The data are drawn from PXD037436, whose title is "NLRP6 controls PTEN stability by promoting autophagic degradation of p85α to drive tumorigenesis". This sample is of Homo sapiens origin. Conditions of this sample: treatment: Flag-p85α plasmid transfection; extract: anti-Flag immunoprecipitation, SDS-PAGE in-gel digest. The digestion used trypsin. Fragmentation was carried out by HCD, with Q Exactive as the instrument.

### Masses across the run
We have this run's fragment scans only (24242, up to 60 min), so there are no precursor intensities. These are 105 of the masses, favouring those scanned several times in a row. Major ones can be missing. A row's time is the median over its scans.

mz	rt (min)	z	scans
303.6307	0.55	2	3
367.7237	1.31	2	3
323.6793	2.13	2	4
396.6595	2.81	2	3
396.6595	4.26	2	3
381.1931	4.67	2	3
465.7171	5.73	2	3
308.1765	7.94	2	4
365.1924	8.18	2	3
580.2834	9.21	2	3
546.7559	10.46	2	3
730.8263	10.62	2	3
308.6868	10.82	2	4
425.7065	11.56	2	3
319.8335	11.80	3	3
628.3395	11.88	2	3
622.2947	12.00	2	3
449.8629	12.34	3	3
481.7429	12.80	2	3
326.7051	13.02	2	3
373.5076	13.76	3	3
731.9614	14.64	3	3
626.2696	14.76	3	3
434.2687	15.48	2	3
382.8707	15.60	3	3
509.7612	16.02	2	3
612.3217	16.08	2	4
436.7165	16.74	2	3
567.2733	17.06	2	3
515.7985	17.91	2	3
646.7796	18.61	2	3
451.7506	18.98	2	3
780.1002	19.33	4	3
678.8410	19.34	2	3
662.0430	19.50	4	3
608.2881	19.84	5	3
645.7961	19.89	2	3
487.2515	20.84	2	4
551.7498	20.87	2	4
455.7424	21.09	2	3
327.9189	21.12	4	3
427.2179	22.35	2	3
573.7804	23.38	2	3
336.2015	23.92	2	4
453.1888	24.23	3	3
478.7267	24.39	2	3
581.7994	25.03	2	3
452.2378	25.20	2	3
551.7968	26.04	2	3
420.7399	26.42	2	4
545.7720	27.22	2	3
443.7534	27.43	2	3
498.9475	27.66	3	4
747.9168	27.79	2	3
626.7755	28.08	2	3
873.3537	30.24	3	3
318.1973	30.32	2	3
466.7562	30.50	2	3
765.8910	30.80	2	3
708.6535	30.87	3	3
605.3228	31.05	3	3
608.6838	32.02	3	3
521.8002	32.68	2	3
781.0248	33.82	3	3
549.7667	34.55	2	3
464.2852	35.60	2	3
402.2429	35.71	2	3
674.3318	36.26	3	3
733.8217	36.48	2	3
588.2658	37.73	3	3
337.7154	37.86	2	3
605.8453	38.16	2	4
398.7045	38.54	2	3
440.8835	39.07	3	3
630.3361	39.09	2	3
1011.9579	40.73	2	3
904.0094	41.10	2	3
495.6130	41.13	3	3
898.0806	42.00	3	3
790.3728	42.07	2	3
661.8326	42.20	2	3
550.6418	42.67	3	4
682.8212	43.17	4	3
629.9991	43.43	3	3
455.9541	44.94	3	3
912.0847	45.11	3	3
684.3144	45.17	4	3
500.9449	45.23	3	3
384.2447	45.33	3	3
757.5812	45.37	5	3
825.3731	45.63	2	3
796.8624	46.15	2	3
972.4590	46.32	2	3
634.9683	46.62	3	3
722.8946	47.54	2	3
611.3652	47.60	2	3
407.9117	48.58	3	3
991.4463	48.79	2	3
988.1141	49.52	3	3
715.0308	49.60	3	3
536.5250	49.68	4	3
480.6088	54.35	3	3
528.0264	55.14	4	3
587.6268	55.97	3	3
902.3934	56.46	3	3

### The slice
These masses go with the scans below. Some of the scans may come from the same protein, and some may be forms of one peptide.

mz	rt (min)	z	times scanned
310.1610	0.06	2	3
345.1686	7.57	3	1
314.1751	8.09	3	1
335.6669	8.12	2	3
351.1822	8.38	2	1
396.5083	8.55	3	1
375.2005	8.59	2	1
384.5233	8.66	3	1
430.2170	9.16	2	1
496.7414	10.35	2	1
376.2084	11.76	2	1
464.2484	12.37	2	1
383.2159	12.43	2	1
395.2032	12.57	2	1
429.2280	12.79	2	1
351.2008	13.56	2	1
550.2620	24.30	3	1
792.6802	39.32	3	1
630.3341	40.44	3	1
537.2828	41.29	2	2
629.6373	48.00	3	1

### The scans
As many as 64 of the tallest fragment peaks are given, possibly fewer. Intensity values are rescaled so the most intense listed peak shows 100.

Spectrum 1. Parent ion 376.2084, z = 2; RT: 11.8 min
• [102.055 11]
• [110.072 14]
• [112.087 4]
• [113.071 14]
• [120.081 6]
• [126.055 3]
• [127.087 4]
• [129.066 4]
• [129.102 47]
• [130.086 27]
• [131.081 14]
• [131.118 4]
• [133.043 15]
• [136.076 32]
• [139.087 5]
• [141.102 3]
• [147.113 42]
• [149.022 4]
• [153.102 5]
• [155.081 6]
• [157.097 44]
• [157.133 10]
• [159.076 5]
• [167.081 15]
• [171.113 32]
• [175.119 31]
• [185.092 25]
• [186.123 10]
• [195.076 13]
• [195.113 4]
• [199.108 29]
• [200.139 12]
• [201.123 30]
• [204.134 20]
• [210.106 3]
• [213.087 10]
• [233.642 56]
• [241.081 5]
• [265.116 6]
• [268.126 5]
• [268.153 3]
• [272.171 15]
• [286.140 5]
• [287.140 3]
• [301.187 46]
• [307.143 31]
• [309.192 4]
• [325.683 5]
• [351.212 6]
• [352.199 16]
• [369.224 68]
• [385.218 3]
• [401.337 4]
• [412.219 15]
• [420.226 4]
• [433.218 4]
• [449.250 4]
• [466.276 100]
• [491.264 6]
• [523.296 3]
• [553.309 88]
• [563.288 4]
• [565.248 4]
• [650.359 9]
Peak labels:
mz,ion
175.119,y1 +R
272.171,y2 +P
369.224,y3 +P
466.276,y4 +P
233.642,y4^2
553.309,y5 +S
650.359,y6 +P
325.683,y6^2
199.108,b2 +TP
286.140,b3 +S
351.212,y3-H2O
352.199,y3-NH3
449.250,y4-NH3
268.153,y5-H2O^2
268.126,b3-H2O
171.113,a2
157.097,int. PS-CO
167.081,int. PS-H2O
185.092,int. PS
195.113,int. PP
112.087,immonium R-NH3
Top candidate: TPSPPPR
Posterior probability: 0.99
Source protein: Serine/arginine repetitive matrix protein 1 (SRRM1, Q8IYB3)

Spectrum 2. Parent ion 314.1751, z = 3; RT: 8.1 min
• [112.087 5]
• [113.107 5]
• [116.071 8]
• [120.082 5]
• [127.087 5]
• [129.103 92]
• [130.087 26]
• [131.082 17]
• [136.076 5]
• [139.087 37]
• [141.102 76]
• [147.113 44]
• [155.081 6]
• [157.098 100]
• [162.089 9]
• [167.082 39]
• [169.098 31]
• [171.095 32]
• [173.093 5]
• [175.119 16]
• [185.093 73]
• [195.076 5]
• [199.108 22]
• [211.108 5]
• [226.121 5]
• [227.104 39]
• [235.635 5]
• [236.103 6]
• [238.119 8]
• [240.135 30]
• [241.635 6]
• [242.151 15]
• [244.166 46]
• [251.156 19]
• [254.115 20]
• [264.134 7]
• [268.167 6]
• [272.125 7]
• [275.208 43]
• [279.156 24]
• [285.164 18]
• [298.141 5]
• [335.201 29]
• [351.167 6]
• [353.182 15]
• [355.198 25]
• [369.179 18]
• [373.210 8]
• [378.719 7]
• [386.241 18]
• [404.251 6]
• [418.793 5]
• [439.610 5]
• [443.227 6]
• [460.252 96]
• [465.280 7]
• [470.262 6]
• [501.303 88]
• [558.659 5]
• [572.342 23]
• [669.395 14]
Peak labels:
mz,ion
147.113,y1 +K
275.208,y2 +K
404.251,y3 +E
501.303,y4 +P
251.156,y4^2
572.342,y5 +A
669.395,y6 +P
335.201,y6^2
378.719,y7^2 +S
285.164,y8^3 +P
185.093,b2 +SP
272.125,b3 +S
369.179,b4 +P
129.103,y1-H2O
130.087,y1-NH3
386.241,y3-H2O
242.151,y4-H2O^2
167.082,b2-H2O
254.115,b3-H2O
351.167,b4-H2O
157.098,a2
141.102,int. PA-CO
169.098,int. PA
199.108,int. PE-CO
227.104,int. PE
298.141,int. APE
353.182,int. PSPA
355.198,int. PEK
Top candidate: SPSPAPEKK
Posterior probability: 0.98
Source protein: Serine/arginine repetitive matrix protein 1 (SRRM1, Q8IYB3)

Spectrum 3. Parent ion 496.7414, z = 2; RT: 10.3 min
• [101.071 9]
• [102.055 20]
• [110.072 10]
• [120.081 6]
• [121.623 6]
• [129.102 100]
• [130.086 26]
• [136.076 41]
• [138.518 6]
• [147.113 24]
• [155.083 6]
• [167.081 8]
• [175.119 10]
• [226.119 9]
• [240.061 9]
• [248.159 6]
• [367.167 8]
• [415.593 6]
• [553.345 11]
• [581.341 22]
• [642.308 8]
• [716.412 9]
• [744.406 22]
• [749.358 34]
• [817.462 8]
Peak labels: no assignments
Top candidate: unidentified

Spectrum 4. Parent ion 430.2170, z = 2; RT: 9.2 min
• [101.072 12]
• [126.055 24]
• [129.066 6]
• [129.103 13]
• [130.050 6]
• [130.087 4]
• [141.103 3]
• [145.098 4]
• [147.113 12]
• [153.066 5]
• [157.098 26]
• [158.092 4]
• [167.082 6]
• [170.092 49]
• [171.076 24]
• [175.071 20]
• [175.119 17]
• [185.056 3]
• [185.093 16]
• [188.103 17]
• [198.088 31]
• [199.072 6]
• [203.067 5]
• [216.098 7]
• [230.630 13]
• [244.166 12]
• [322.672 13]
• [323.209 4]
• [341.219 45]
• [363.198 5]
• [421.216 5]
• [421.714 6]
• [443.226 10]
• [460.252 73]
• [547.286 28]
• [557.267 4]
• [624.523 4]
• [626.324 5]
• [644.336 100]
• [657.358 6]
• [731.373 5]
Peak labels:
mz,ion
175.119,y1 +R
363.198,y3 +ST
460.252,y4 +P
230.630,y4^2
547.286,y5 +S
644.336,y6 +P
322.672,y6^2
731.373,y7 +S
216.098,b2 +QS
158.092,y1-NH3
443.226,y4-NH3
626.324,y6-H2O
198.088,b2-H2O
199.072,b2-NH3
101.072,a1
188.103,a2
421.216,p-H2O^2
157.098,int. SP-CO
167.082,int. SP-H2O
185.093,int. SP
Top candidate: QSPSPSTR
Posterior probability: 0.99
Source protein: Serine/arginine repetitive matrix protein 1 (SRRM1, Q8IYB3)

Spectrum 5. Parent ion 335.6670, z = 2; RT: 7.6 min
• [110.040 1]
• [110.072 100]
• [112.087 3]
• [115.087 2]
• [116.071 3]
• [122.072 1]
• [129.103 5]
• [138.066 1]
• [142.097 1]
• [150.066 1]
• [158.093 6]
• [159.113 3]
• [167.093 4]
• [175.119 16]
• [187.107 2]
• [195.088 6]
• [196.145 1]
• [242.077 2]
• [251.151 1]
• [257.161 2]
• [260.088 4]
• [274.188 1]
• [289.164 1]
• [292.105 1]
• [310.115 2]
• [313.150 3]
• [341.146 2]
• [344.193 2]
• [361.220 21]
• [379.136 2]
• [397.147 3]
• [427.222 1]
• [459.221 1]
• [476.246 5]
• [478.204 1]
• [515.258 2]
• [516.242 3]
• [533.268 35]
Peak labels:
mz,ion
476.246,y5
533.268,y6 +G
195.088,b2 +HG
129.103,y1-H2O
187.107,y2-NH3
344.193,y4-H2O
459.221,y5-NH3
515.258,y6-H2O
516.242,y6-NH3
292.105,b3-NH3
167.093,a2
110.072,immonium H
Top candidate: HGNTGGK
Posterior probability: 0.60
Other possibilities: HNGTGGK (confidence 0.10)
These differ by one swap of neighbours.

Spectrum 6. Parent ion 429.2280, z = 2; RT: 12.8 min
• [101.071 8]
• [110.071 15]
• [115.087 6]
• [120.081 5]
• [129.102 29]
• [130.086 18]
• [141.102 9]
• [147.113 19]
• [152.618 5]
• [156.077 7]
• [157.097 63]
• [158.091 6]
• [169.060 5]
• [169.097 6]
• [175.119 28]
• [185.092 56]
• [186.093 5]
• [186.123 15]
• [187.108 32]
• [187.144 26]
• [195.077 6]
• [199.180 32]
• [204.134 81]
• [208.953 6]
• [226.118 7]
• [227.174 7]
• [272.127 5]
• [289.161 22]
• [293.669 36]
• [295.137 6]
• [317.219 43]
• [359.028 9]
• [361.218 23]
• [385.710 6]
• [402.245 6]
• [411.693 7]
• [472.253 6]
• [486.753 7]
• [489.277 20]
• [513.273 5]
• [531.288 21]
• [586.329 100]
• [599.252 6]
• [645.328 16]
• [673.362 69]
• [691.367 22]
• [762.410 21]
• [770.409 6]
Peak labels:
mz,ion
175.119,y1 +R
361.218,y3 +SV
489.277,y4 +Q
586.329,y5 +P
293.669,y5^2
673.362,y6 +S
770.409,y7 +P
385.710,y7^2
185.092,b2 +SP
272.127,b3 +S
158.091,y1-NH3
472.253,y4-NH3
157.097,a2
169.097,int. SV-H2O
187.108,int. SV
226.118,int. PQ
101.071,immonium Q
186.093,b2 iso1
Top candidate: SPSPQSVR
Posterior probability: 0.99
Source protein: Serine/arginine repetitive matrix protein 1 (SRRM1, Q8IYB3)

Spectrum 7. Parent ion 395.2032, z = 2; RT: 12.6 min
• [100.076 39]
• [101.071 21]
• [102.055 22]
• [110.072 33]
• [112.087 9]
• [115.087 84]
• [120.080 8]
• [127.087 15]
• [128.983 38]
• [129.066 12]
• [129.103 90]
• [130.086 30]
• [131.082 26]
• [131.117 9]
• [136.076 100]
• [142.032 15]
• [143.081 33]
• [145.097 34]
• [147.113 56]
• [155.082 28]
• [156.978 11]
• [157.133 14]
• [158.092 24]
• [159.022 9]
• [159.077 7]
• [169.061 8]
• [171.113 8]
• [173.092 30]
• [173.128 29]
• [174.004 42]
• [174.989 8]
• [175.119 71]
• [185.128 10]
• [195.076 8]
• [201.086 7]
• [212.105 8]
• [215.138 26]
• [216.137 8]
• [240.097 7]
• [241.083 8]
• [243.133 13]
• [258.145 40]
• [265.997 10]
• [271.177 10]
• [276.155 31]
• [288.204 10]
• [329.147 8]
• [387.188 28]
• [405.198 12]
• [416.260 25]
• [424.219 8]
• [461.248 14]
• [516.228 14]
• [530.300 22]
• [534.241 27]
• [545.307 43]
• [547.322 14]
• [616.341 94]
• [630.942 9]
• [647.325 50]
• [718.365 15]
Peak labels:
mz,ion
147.113,y1 +K
276.155,y2 +E
405.198,y3 +E
534.241,y4 +E
647.325,y5 +L
718.365,y6 +A
143.081,b2 +AA
129.103,y1-H2O
130.086,y1-NH3
258.145,y2-H2O
387.188,y3-H2O
516.228,y4-H2O
115.087,a2
102.055,immonium E
Top candidate: AALEEEK
Posterior probability: 0.99
Source protein: NF-X1-type zinc finger protein NFXL1 (NFXL1, Q6ZNB6)

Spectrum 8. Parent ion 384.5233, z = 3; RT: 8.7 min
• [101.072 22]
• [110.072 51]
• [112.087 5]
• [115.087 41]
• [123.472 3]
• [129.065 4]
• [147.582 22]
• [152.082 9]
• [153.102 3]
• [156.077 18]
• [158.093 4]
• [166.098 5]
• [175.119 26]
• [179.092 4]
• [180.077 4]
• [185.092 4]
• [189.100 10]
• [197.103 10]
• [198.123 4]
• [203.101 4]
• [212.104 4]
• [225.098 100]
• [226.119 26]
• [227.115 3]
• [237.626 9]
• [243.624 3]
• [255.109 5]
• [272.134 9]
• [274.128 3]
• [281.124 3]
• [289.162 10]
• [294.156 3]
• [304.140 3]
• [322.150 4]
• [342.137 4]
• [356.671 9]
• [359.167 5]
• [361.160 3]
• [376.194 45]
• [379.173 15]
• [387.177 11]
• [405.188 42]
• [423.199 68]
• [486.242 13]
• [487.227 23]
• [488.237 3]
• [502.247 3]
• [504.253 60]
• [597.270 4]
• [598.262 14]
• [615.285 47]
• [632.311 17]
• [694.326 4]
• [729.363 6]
Peak labels:
mz,ion
175.119,y1 +R
289.162,y2 +N
376.194,y3 +S
504.253,y4 +Q
632.311,y5 +Q
729.363,y6 +P
225.098,b2 +HS
322.150,b3 +P
423.199,b4 +T
212.104,b4^2
158.093,y1-NH3
272.134,y2-NH3
359.167,y3-NH3
486.242,y4-H2O
487.227,y4-NH3
243.624,y4-H2O^2
615.285,y5-NH3
356.671,y6-NH3^2
304.140,b3-H2O
405.188,b4-H2O
203.101,b4-H2O^2
502.247,b5-H2O
197.103,a2
294.156,a3
185.092,int. SP
198.123,int. PQ-CO
226.119,int. PQ
101.072,immonium Q
110.072,immonium H
112.087,immonium R-NH3
Top candidate: HSPTPQQSNR
Posterior probability: 0.99
Source protein: Serine/arginine repetitive matrix protein 1 (SRRM1, Q8IYB3)

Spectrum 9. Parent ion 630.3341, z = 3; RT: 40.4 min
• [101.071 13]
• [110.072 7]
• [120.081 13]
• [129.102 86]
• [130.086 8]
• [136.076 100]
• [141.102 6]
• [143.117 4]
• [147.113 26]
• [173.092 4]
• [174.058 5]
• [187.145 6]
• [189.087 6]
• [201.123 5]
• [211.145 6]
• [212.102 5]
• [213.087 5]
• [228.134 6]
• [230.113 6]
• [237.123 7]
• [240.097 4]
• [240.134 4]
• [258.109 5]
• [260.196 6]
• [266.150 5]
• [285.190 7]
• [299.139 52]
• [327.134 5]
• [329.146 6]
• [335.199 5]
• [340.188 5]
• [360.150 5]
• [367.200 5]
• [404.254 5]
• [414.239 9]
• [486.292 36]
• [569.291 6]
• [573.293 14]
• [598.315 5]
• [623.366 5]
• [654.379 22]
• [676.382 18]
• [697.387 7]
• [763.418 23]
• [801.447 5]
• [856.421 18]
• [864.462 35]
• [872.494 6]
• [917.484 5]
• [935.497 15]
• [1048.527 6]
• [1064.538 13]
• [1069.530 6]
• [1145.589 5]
Peak labels:
mz,ion
147.113,y1 +K
260.196,y2 +L
187.145,y3^2 +I
676.382,y6 +TSD
763.418,y7 +S
864.462,y8 +T
935.497,y9 +A
1064.538,y10 +E
285.190,b2 +[+57.0215]-VK
414.239,b3 +E
598.315,b5 +PS
697.387,b6 +V
130.086,y1-NH3
917.484,y9-H2O
340.188,b6-H2O^2
129.102,a1
329.146,int. QEA
101.071,immonium Q
Top candidate: [+57.0215]-VKEPSVQEATSTSDILK
Posterior probability: 0.70
Source protein: Serine/arginine repetitive matrix protein 1 (SRRM1, Q8IYB3), if the peptide is right

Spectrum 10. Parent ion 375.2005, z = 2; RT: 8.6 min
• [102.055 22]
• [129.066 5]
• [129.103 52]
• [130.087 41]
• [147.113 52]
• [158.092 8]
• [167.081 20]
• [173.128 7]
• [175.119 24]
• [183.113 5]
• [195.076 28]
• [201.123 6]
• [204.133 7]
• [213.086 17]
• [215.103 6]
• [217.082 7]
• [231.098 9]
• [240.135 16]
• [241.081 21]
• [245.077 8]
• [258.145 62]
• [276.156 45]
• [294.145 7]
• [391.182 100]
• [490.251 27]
Peak labels: no assignments
Top candidate: no confident match

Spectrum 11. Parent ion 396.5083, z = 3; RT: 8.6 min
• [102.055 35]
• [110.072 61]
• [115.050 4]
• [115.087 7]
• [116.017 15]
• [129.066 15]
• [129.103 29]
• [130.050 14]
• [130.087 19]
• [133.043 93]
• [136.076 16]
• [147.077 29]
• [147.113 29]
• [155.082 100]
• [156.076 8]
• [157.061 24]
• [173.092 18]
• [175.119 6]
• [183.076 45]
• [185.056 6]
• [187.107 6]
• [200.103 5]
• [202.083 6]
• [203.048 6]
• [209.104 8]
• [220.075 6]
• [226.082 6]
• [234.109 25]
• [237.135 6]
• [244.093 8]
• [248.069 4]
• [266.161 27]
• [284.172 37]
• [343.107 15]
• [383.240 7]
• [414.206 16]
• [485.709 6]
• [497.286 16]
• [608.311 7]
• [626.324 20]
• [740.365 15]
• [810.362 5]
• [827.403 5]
Peak labels:
mz,ion
147.113,y1 +K
284.172,y2 +H
383.240,y3 +V
497.286,y4 +N
626.324,y5 +E
740.365,y6 +N
827.403,y7 +S
414.206,y7^2
129.103,y1-H2O
130.087,y1-NH3
266.161,y2-H2O
608.311,y5-H2O
485.709,y8-NH3^2
183.076,b2-H2O
343.107,b3-H2O
102.055,a1
173.092,a2
202.083,int. SN
220.075,int. C[+57.0215]S-CO
226.082,int. NE-H2O
237.135,int. VH
244.093,int. NE
248.069,int. C[+57.0215]S
110.072,immonium H
133.043,immonium C(cam)
Top candidate: EAC[+57.0215]SNENVHK
Posterior probability: 0.99
Source protein: RNA-binding protein FXR2 (FXR2, P51116)

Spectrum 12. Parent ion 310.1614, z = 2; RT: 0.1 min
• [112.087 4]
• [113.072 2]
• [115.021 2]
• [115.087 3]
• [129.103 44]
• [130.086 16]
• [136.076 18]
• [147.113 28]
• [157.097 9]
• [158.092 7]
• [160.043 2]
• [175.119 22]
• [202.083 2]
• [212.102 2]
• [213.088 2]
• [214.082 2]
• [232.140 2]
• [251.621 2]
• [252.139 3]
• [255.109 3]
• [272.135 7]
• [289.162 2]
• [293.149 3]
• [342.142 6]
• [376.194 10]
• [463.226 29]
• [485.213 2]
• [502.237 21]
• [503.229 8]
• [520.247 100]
Peak labels:
mz,ion
175.119,y1 +R
232.140,y2 +G
376.194,y4 +GS
463.226,y5 +S
520.247,y6 +G
157.097,b2 +VG
158.092,y1-NH3
502.237,y6-H2O
251.621,y6-H2O^2
129.103,a2
202.083,int. GSG
112.087,immonium R-NH3
Top candidate: VGSGSGR
Posterior probability: 0.98
Source protein: Scaffold attachment factor B2 (SAFB2, Q14151)

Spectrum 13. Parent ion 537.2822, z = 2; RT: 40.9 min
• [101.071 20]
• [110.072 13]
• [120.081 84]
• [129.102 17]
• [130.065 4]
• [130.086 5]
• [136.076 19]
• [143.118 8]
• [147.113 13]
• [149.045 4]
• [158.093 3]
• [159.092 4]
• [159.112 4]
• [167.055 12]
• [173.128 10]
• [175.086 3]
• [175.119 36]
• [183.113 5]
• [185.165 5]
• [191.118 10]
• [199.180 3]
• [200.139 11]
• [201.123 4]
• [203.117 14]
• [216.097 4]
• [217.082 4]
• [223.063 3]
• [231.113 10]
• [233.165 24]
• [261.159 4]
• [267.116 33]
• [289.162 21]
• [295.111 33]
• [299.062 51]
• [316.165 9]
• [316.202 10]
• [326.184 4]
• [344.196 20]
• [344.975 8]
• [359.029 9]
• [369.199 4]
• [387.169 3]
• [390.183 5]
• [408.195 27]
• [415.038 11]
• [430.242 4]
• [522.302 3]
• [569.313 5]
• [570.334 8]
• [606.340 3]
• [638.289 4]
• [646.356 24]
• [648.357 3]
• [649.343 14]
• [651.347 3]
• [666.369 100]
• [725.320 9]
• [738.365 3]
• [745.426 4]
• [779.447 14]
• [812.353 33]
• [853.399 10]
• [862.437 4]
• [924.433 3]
Peak labels:
mz,ion
175.119,y1 +R
369.199,y3 +GH
569.313,y5 +SL
666.369,y6 +P
779.447,y7 +L
295.111,b2 +M[+15.9949]F
408.195,b3 +L
158.093,y1-NH3
648.357,y6-H2O
649.343,y6-NH3
231.113,b2-CH4SO
344.196,b3-CH4SO
390.183,b3-H2O
267.116,a2
173.128,int. SL-CO
183.113,int. SL-H2O
201.123,int. SL
233.165,int. FL-CO
261.159,int. FL
110.072,immonium H
120.081,immonium F
Top candidate: M[+15.9949]FLPSLGHR
Posterior probability: 0.99
Source protein: Exosome complex component 10 (EXOSC10, Q01780)

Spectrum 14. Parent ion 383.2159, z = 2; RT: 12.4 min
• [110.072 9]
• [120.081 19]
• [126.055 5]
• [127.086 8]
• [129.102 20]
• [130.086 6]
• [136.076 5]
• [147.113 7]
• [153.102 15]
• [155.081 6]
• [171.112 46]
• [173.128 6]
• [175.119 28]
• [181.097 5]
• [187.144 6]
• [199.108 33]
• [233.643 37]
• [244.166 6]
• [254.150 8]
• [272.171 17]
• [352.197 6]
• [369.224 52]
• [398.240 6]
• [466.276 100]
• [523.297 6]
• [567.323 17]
Peak labels:
mz,ion
175.119,y1 +R
272.171,y2 +P
369.224,y3 +P
466.276,y4 +P
233.643,y4^2
567.323,y5 +T
199.108,b2 +TP
352.197,y3-NH3
181.097,b2-H2O
171.112,a2
Top candidate: TPTPPPR
Posterior probability: 0.99
Source protein: Serine/arginine repetitive matrix protein 1 (SRRM1, Q8IYB3)

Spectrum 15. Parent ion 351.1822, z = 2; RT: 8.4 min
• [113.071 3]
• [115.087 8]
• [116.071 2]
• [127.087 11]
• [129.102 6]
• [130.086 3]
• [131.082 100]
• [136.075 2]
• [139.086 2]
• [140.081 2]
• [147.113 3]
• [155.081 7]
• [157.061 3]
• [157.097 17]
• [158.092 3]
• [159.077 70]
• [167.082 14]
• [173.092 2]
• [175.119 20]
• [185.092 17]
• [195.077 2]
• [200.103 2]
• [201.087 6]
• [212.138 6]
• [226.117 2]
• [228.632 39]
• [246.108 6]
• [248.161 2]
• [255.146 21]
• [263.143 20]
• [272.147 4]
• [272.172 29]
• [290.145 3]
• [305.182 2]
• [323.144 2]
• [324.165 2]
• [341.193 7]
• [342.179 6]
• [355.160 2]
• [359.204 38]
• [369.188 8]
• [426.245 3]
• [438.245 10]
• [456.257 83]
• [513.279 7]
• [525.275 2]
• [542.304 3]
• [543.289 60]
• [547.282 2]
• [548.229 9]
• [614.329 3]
Peak labels:
mz,ion
175.119,y1 +R
272.172,y2 +P
359.204,y3 +S
456.257,y4 +P
228.632,y4^2
543.289,y5 +S
272.147,y5^2
614.329,y6 +A
159.077,b2 +SA
246.108,b3 +S
158.092,y1-NH3
255.146,y2-NH3
341.193,y3-H2O
438.245,y4-H2O
525.275,y5-H2O
263.143,y5-H2O^2
131.082,a2
342.179,p-H2O^2
157.097,int. SP-CO
167.082,int. SP-H2O
185.092,int. SP
Top candidate: SASPSPR
Posterior probability: 0.99
Source protein: Serine/arginine repetitive matrix protein 1 (SRRM1, Q8IYB3) (or a close relative)

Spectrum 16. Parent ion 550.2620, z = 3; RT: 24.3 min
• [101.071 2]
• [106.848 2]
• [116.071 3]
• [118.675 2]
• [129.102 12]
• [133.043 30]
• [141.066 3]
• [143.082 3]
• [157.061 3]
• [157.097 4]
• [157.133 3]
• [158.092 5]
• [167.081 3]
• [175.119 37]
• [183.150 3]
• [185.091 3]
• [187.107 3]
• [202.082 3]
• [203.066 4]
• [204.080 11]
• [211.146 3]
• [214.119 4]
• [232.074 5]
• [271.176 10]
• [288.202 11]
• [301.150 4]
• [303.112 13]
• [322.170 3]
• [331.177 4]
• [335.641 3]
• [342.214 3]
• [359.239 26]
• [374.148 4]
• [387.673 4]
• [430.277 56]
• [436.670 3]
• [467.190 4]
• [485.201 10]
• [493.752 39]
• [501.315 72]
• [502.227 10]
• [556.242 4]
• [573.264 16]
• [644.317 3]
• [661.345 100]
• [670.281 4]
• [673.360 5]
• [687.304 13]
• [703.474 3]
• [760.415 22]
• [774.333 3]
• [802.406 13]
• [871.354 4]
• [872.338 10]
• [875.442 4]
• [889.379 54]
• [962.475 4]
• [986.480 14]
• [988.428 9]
Peak labels:
mz,ion
175.119,y1 +R
288.202,y2 +L
359.239,y3 +A
430.277,y4 +A
501.315,y5 +A
661.345,y6 +C[+57.0215]
331.177,y6^2
760.415,y7 +V
875.442,y8 +D
962.475,y9 +S
301.150,b3 +KGD
502.227,b5 +SN
573.264,b6 +A
687.304,b7 +N
774.333,b8 +S
387.673,b8^2
988.428,b10 +DV
158.092,y1-NH3
271.176,y2-NH3
342.214,y3-NH3
644.317,y6-NH3
485.201,b5-NH3
556.242,b6-NH3
670.281,b7-NH3
335.641,b7-NH3^2
871.354,b9-H2O
872.338,b9-NH3
436.670,b9-NH3^2
143.082,int. AA
202.082,int. SN
203.066,int. DS
204.080,int. C[+57.0215]A-CO
214.119,int. AAA
232.074,int. C[+57.0215]A
303.112,int. C[+57.0215]AA
374.148,int. C[+57.0215]AAA
133.043,immonium C(cam)
Top candidate: KGDSNANSDVC[+57.0215]AAALR
Posterior probability: 0.99
Source protein: Proline-, glutamic acid- and leucine-rich protein 1 (PELP1, Q8IZL8)

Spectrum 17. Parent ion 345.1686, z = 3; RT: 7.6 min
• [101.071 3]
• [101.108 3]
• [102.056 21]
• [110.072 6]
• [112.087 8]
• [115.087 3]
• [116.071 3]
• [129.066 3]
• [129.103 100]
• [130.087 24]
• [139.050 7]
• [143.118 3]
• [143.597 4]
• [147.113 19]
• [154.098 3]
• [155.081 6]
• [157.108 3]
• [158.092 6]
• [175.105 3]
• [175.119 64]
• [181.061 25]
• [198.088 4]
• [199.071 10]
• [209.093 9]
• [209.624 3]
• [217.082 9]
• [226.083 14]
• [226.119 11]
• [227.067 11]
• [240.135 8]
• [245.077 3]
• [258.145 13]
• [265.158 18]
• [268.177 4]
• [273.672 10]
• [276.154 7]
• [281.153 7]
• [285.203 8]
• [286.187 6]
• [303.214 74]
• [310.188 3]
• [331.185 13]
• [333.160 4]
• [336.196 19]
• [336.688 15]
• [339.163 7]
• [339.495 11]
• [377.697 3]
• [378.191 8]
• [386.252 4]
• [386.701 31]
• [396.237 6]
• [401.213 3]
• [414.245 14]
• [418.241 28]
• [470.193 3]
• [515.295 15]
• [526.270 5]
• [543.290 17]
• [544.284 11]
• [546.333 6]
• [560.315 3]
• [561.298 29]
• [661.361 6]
Peak labels:
mz,ion
175.119,y1 +R
303.214,y2 +K
418.241,y3 +D
209.624,y3^2
546.333,y4 +K
273.672,y4^2
661.361,y5 +D
331.185,y5^2
157.108,y1-H2O
158.092,y1-NH3
285.203,y2-H2O
286.187,y2-NH3
143.597,y2-NH3^2
401.213,y3-NH3
265.158,y4-NH3^2
386.701,y6-H2O^2
226.083,b2-H2O
227.067,b2-NH3
101.071,a1
339.163,p-H2O^3
339.495,p-NH3^3
101.108,immonium K
102.056,immonium E
112.087,immonium R-NH3
Top candidate: QDEDKDKR
Posterior probability: 0.99
Source protein: Serine/arginine repetitive matrix protein 1 (SRRM1, Q8IYB3)

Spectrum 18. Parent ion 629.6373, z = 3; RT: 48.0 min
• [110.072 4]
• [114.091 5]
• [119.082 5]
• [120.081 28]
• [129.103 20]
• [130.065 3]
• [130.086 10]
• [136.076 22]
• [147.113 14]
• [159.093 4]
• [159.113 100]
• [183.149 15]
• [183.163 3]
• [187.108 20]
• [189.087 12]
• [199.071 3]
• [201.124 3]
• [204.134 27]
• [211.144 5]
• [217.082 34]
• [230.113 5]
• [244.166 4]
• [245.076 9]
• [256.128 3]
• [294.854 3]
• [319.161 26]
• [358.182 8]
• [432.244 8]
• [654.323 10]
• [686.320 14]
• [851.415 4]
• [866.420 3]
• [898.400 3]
Peak labels: no assignments
Top candidate: unidentified

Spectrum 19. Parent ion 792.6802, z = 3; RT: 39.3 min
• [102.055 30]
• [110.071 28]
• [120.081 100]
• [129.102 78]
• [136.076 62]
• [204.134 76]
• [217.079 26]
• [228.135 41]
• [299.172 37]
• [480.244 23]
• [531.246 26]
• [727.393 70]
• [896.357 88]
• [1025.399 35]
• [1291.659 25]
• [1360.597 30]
Peak labels:
mz,ion
204.134,y2 +GK
480.244,y4 +FE
896.357,y8
1025.399,y9 +E
727.393,b6
129.102,y1-H2O
217.079,int. SE
102.055,immonium E
120.081,immonium F
Top candidate: KLVEEQFSSSSEEGDEDFEGK
Posterior probability: 0.90
Source protein: NF-X1-type zinc finger protein NFXL1 (NFXL1, Q6ZNB6)

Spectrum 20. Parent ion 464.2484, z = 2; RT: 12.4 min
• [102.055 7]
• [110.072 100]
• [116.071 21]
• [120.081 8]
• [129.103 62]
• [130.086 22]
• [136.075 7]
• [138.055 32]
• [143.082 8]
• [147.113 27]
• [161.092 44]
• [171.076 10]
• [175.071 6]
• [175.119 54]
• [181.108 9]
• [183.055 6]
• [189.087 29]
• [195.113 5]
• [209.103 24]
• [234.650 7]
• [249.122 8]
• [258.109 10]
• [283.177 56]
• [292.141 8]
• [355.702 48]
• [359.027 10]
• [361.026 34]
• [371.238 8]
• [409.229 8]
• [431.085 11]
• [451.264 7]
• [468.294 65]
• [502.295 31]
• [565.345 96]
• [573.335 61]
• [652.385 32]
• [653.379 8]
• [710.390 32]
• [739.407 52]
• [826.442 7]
Peak labels:
mz,ion
175.119,y1 +R
371.238,y3 +PV
468.294,y4 +P
234.650,y4^2
565.345,y5 +P
283.177,y5^2
739.407,y7 +SS
826.442,y8 +S
189.087,b2 +TS
451.264,y4-NH3
171.076,b2-H2O
258.109,b3-H2O
161.092,a2
175.071,int. SS
195.113,int. PP
Top candidate: TSSSPPPVR
Posterior probability: 0.99
Source protein: Serine/arginine repetitive matrix protein 1 (SRRM1, Q8IYB3)

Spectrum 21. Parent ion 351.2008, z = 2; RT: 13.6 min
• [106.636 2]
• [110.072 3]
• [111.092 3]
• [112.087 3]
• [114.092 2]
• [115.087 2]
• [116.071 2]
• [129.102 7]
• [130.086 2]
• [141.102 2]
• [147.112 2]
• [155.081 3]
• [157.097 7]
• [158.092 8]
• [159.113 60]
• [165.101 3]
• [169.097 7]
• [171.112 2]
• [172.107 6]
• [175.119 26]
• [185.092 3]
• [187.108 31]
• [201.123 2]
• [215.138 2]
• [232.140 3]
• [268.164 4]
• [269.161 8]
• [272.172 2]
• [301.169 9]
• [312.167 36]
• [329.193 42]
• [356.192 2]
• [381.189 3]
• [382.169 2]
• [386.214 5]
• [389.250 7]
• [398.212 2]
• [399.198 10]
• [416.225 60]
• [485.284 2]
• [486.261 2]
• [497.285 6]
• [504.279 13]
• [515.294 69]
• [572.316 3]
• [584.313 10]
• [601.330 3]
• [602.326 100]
Peak labels:
mz,ion
175.119,y1 +R
232.140,y2 +G
329.193,y3 +P
416.225,y4 +S
515.294,y5 +V
602.326,y6 +S
187.108,b2 +VS
158.092,y1-NH3
312.167,y3-NH3
398.212,y4-H2O
399.198,y4-NH3
497.285,y5-H2O
584.313,y6-H2O
169.097,b2-H2O
268.164,b3-H2O
159.113,a2
155.081,int. PG
157.097,int. SP-CO
185.092,int. SP
112.087,immonium R-NH3
Top candidate: VSVSPGR
Posterior probability: 0.99
Source protein: Serine/arginine repetitive matrix protein 1 (SRRM1, Q8IYB3)

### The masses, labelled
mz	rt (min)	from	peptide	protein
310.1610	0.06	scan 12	VGSGSGR	SAFB2
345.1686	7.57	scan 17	QDEDKDKR	SRRM1
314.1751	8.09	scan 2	SPSPAPEKK	SRRM1
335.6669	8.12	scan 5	HGNTGGK (uncertain)	-
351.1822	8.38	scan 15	SASPSPR	SRRM1 (or a close relative)
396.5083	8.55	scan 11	EAC[+57.0215]SNENVHK	FXR2
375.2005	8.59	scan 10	no label	-
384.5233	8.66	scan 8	HSPTPQQSNR	SRRM1
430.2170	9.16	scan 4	QSPSPSTR	SRRM1
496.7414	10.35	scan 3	no label	-
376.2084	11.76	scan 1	TPSPPPR	SRRM1
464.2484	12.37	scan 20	TSSSPPPVR	SRRM1
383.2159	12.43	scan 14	TPTPPPR	SRRM1
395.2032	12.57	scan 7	AALEEEK	NFXL1
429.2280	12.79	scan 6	SPSPQSVR	SRRM1
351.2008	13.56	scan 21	VSVSPGR	SRRM1
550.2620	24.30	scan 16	KGDSNANSDVC[+57.0215]AAALR	PELP1
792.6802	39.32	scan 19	KLVEEQFSSSSEEGDEDFEGK	NFXL1
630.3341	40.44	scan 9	[+57.0215]-VKEPSVQEATSTSDILK (uncertain)	SRRM1, if the peptide is right
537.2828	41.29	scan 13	M[+15.9949]FLPSLGHR	EXOSC10
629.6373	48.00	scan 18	no label	-

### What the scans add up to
- Scans 1, 2, 4, 6, 8, 14, 15, 17, 20 and 21: 10 peptides of Serine/arginine repetitive matrix protein 1 (SRRM1, Q8IYB3). These scans cover residues 147-154, 209-217, 413-422, 428-434, 528-534, 572-578, 581-587, 693-701, 712-719 and 738-745 of its 904 residues. 1 of the peptides could also come from a close relative. Scan 9 may belong here too.
- Scans 7 and 19: 2 peptides of NF-X1-type zinc finger protein NFXL1 (NFXL1, Q6ZNB6). These scans cover residues 99-119 and 844-850 of its 911 residues.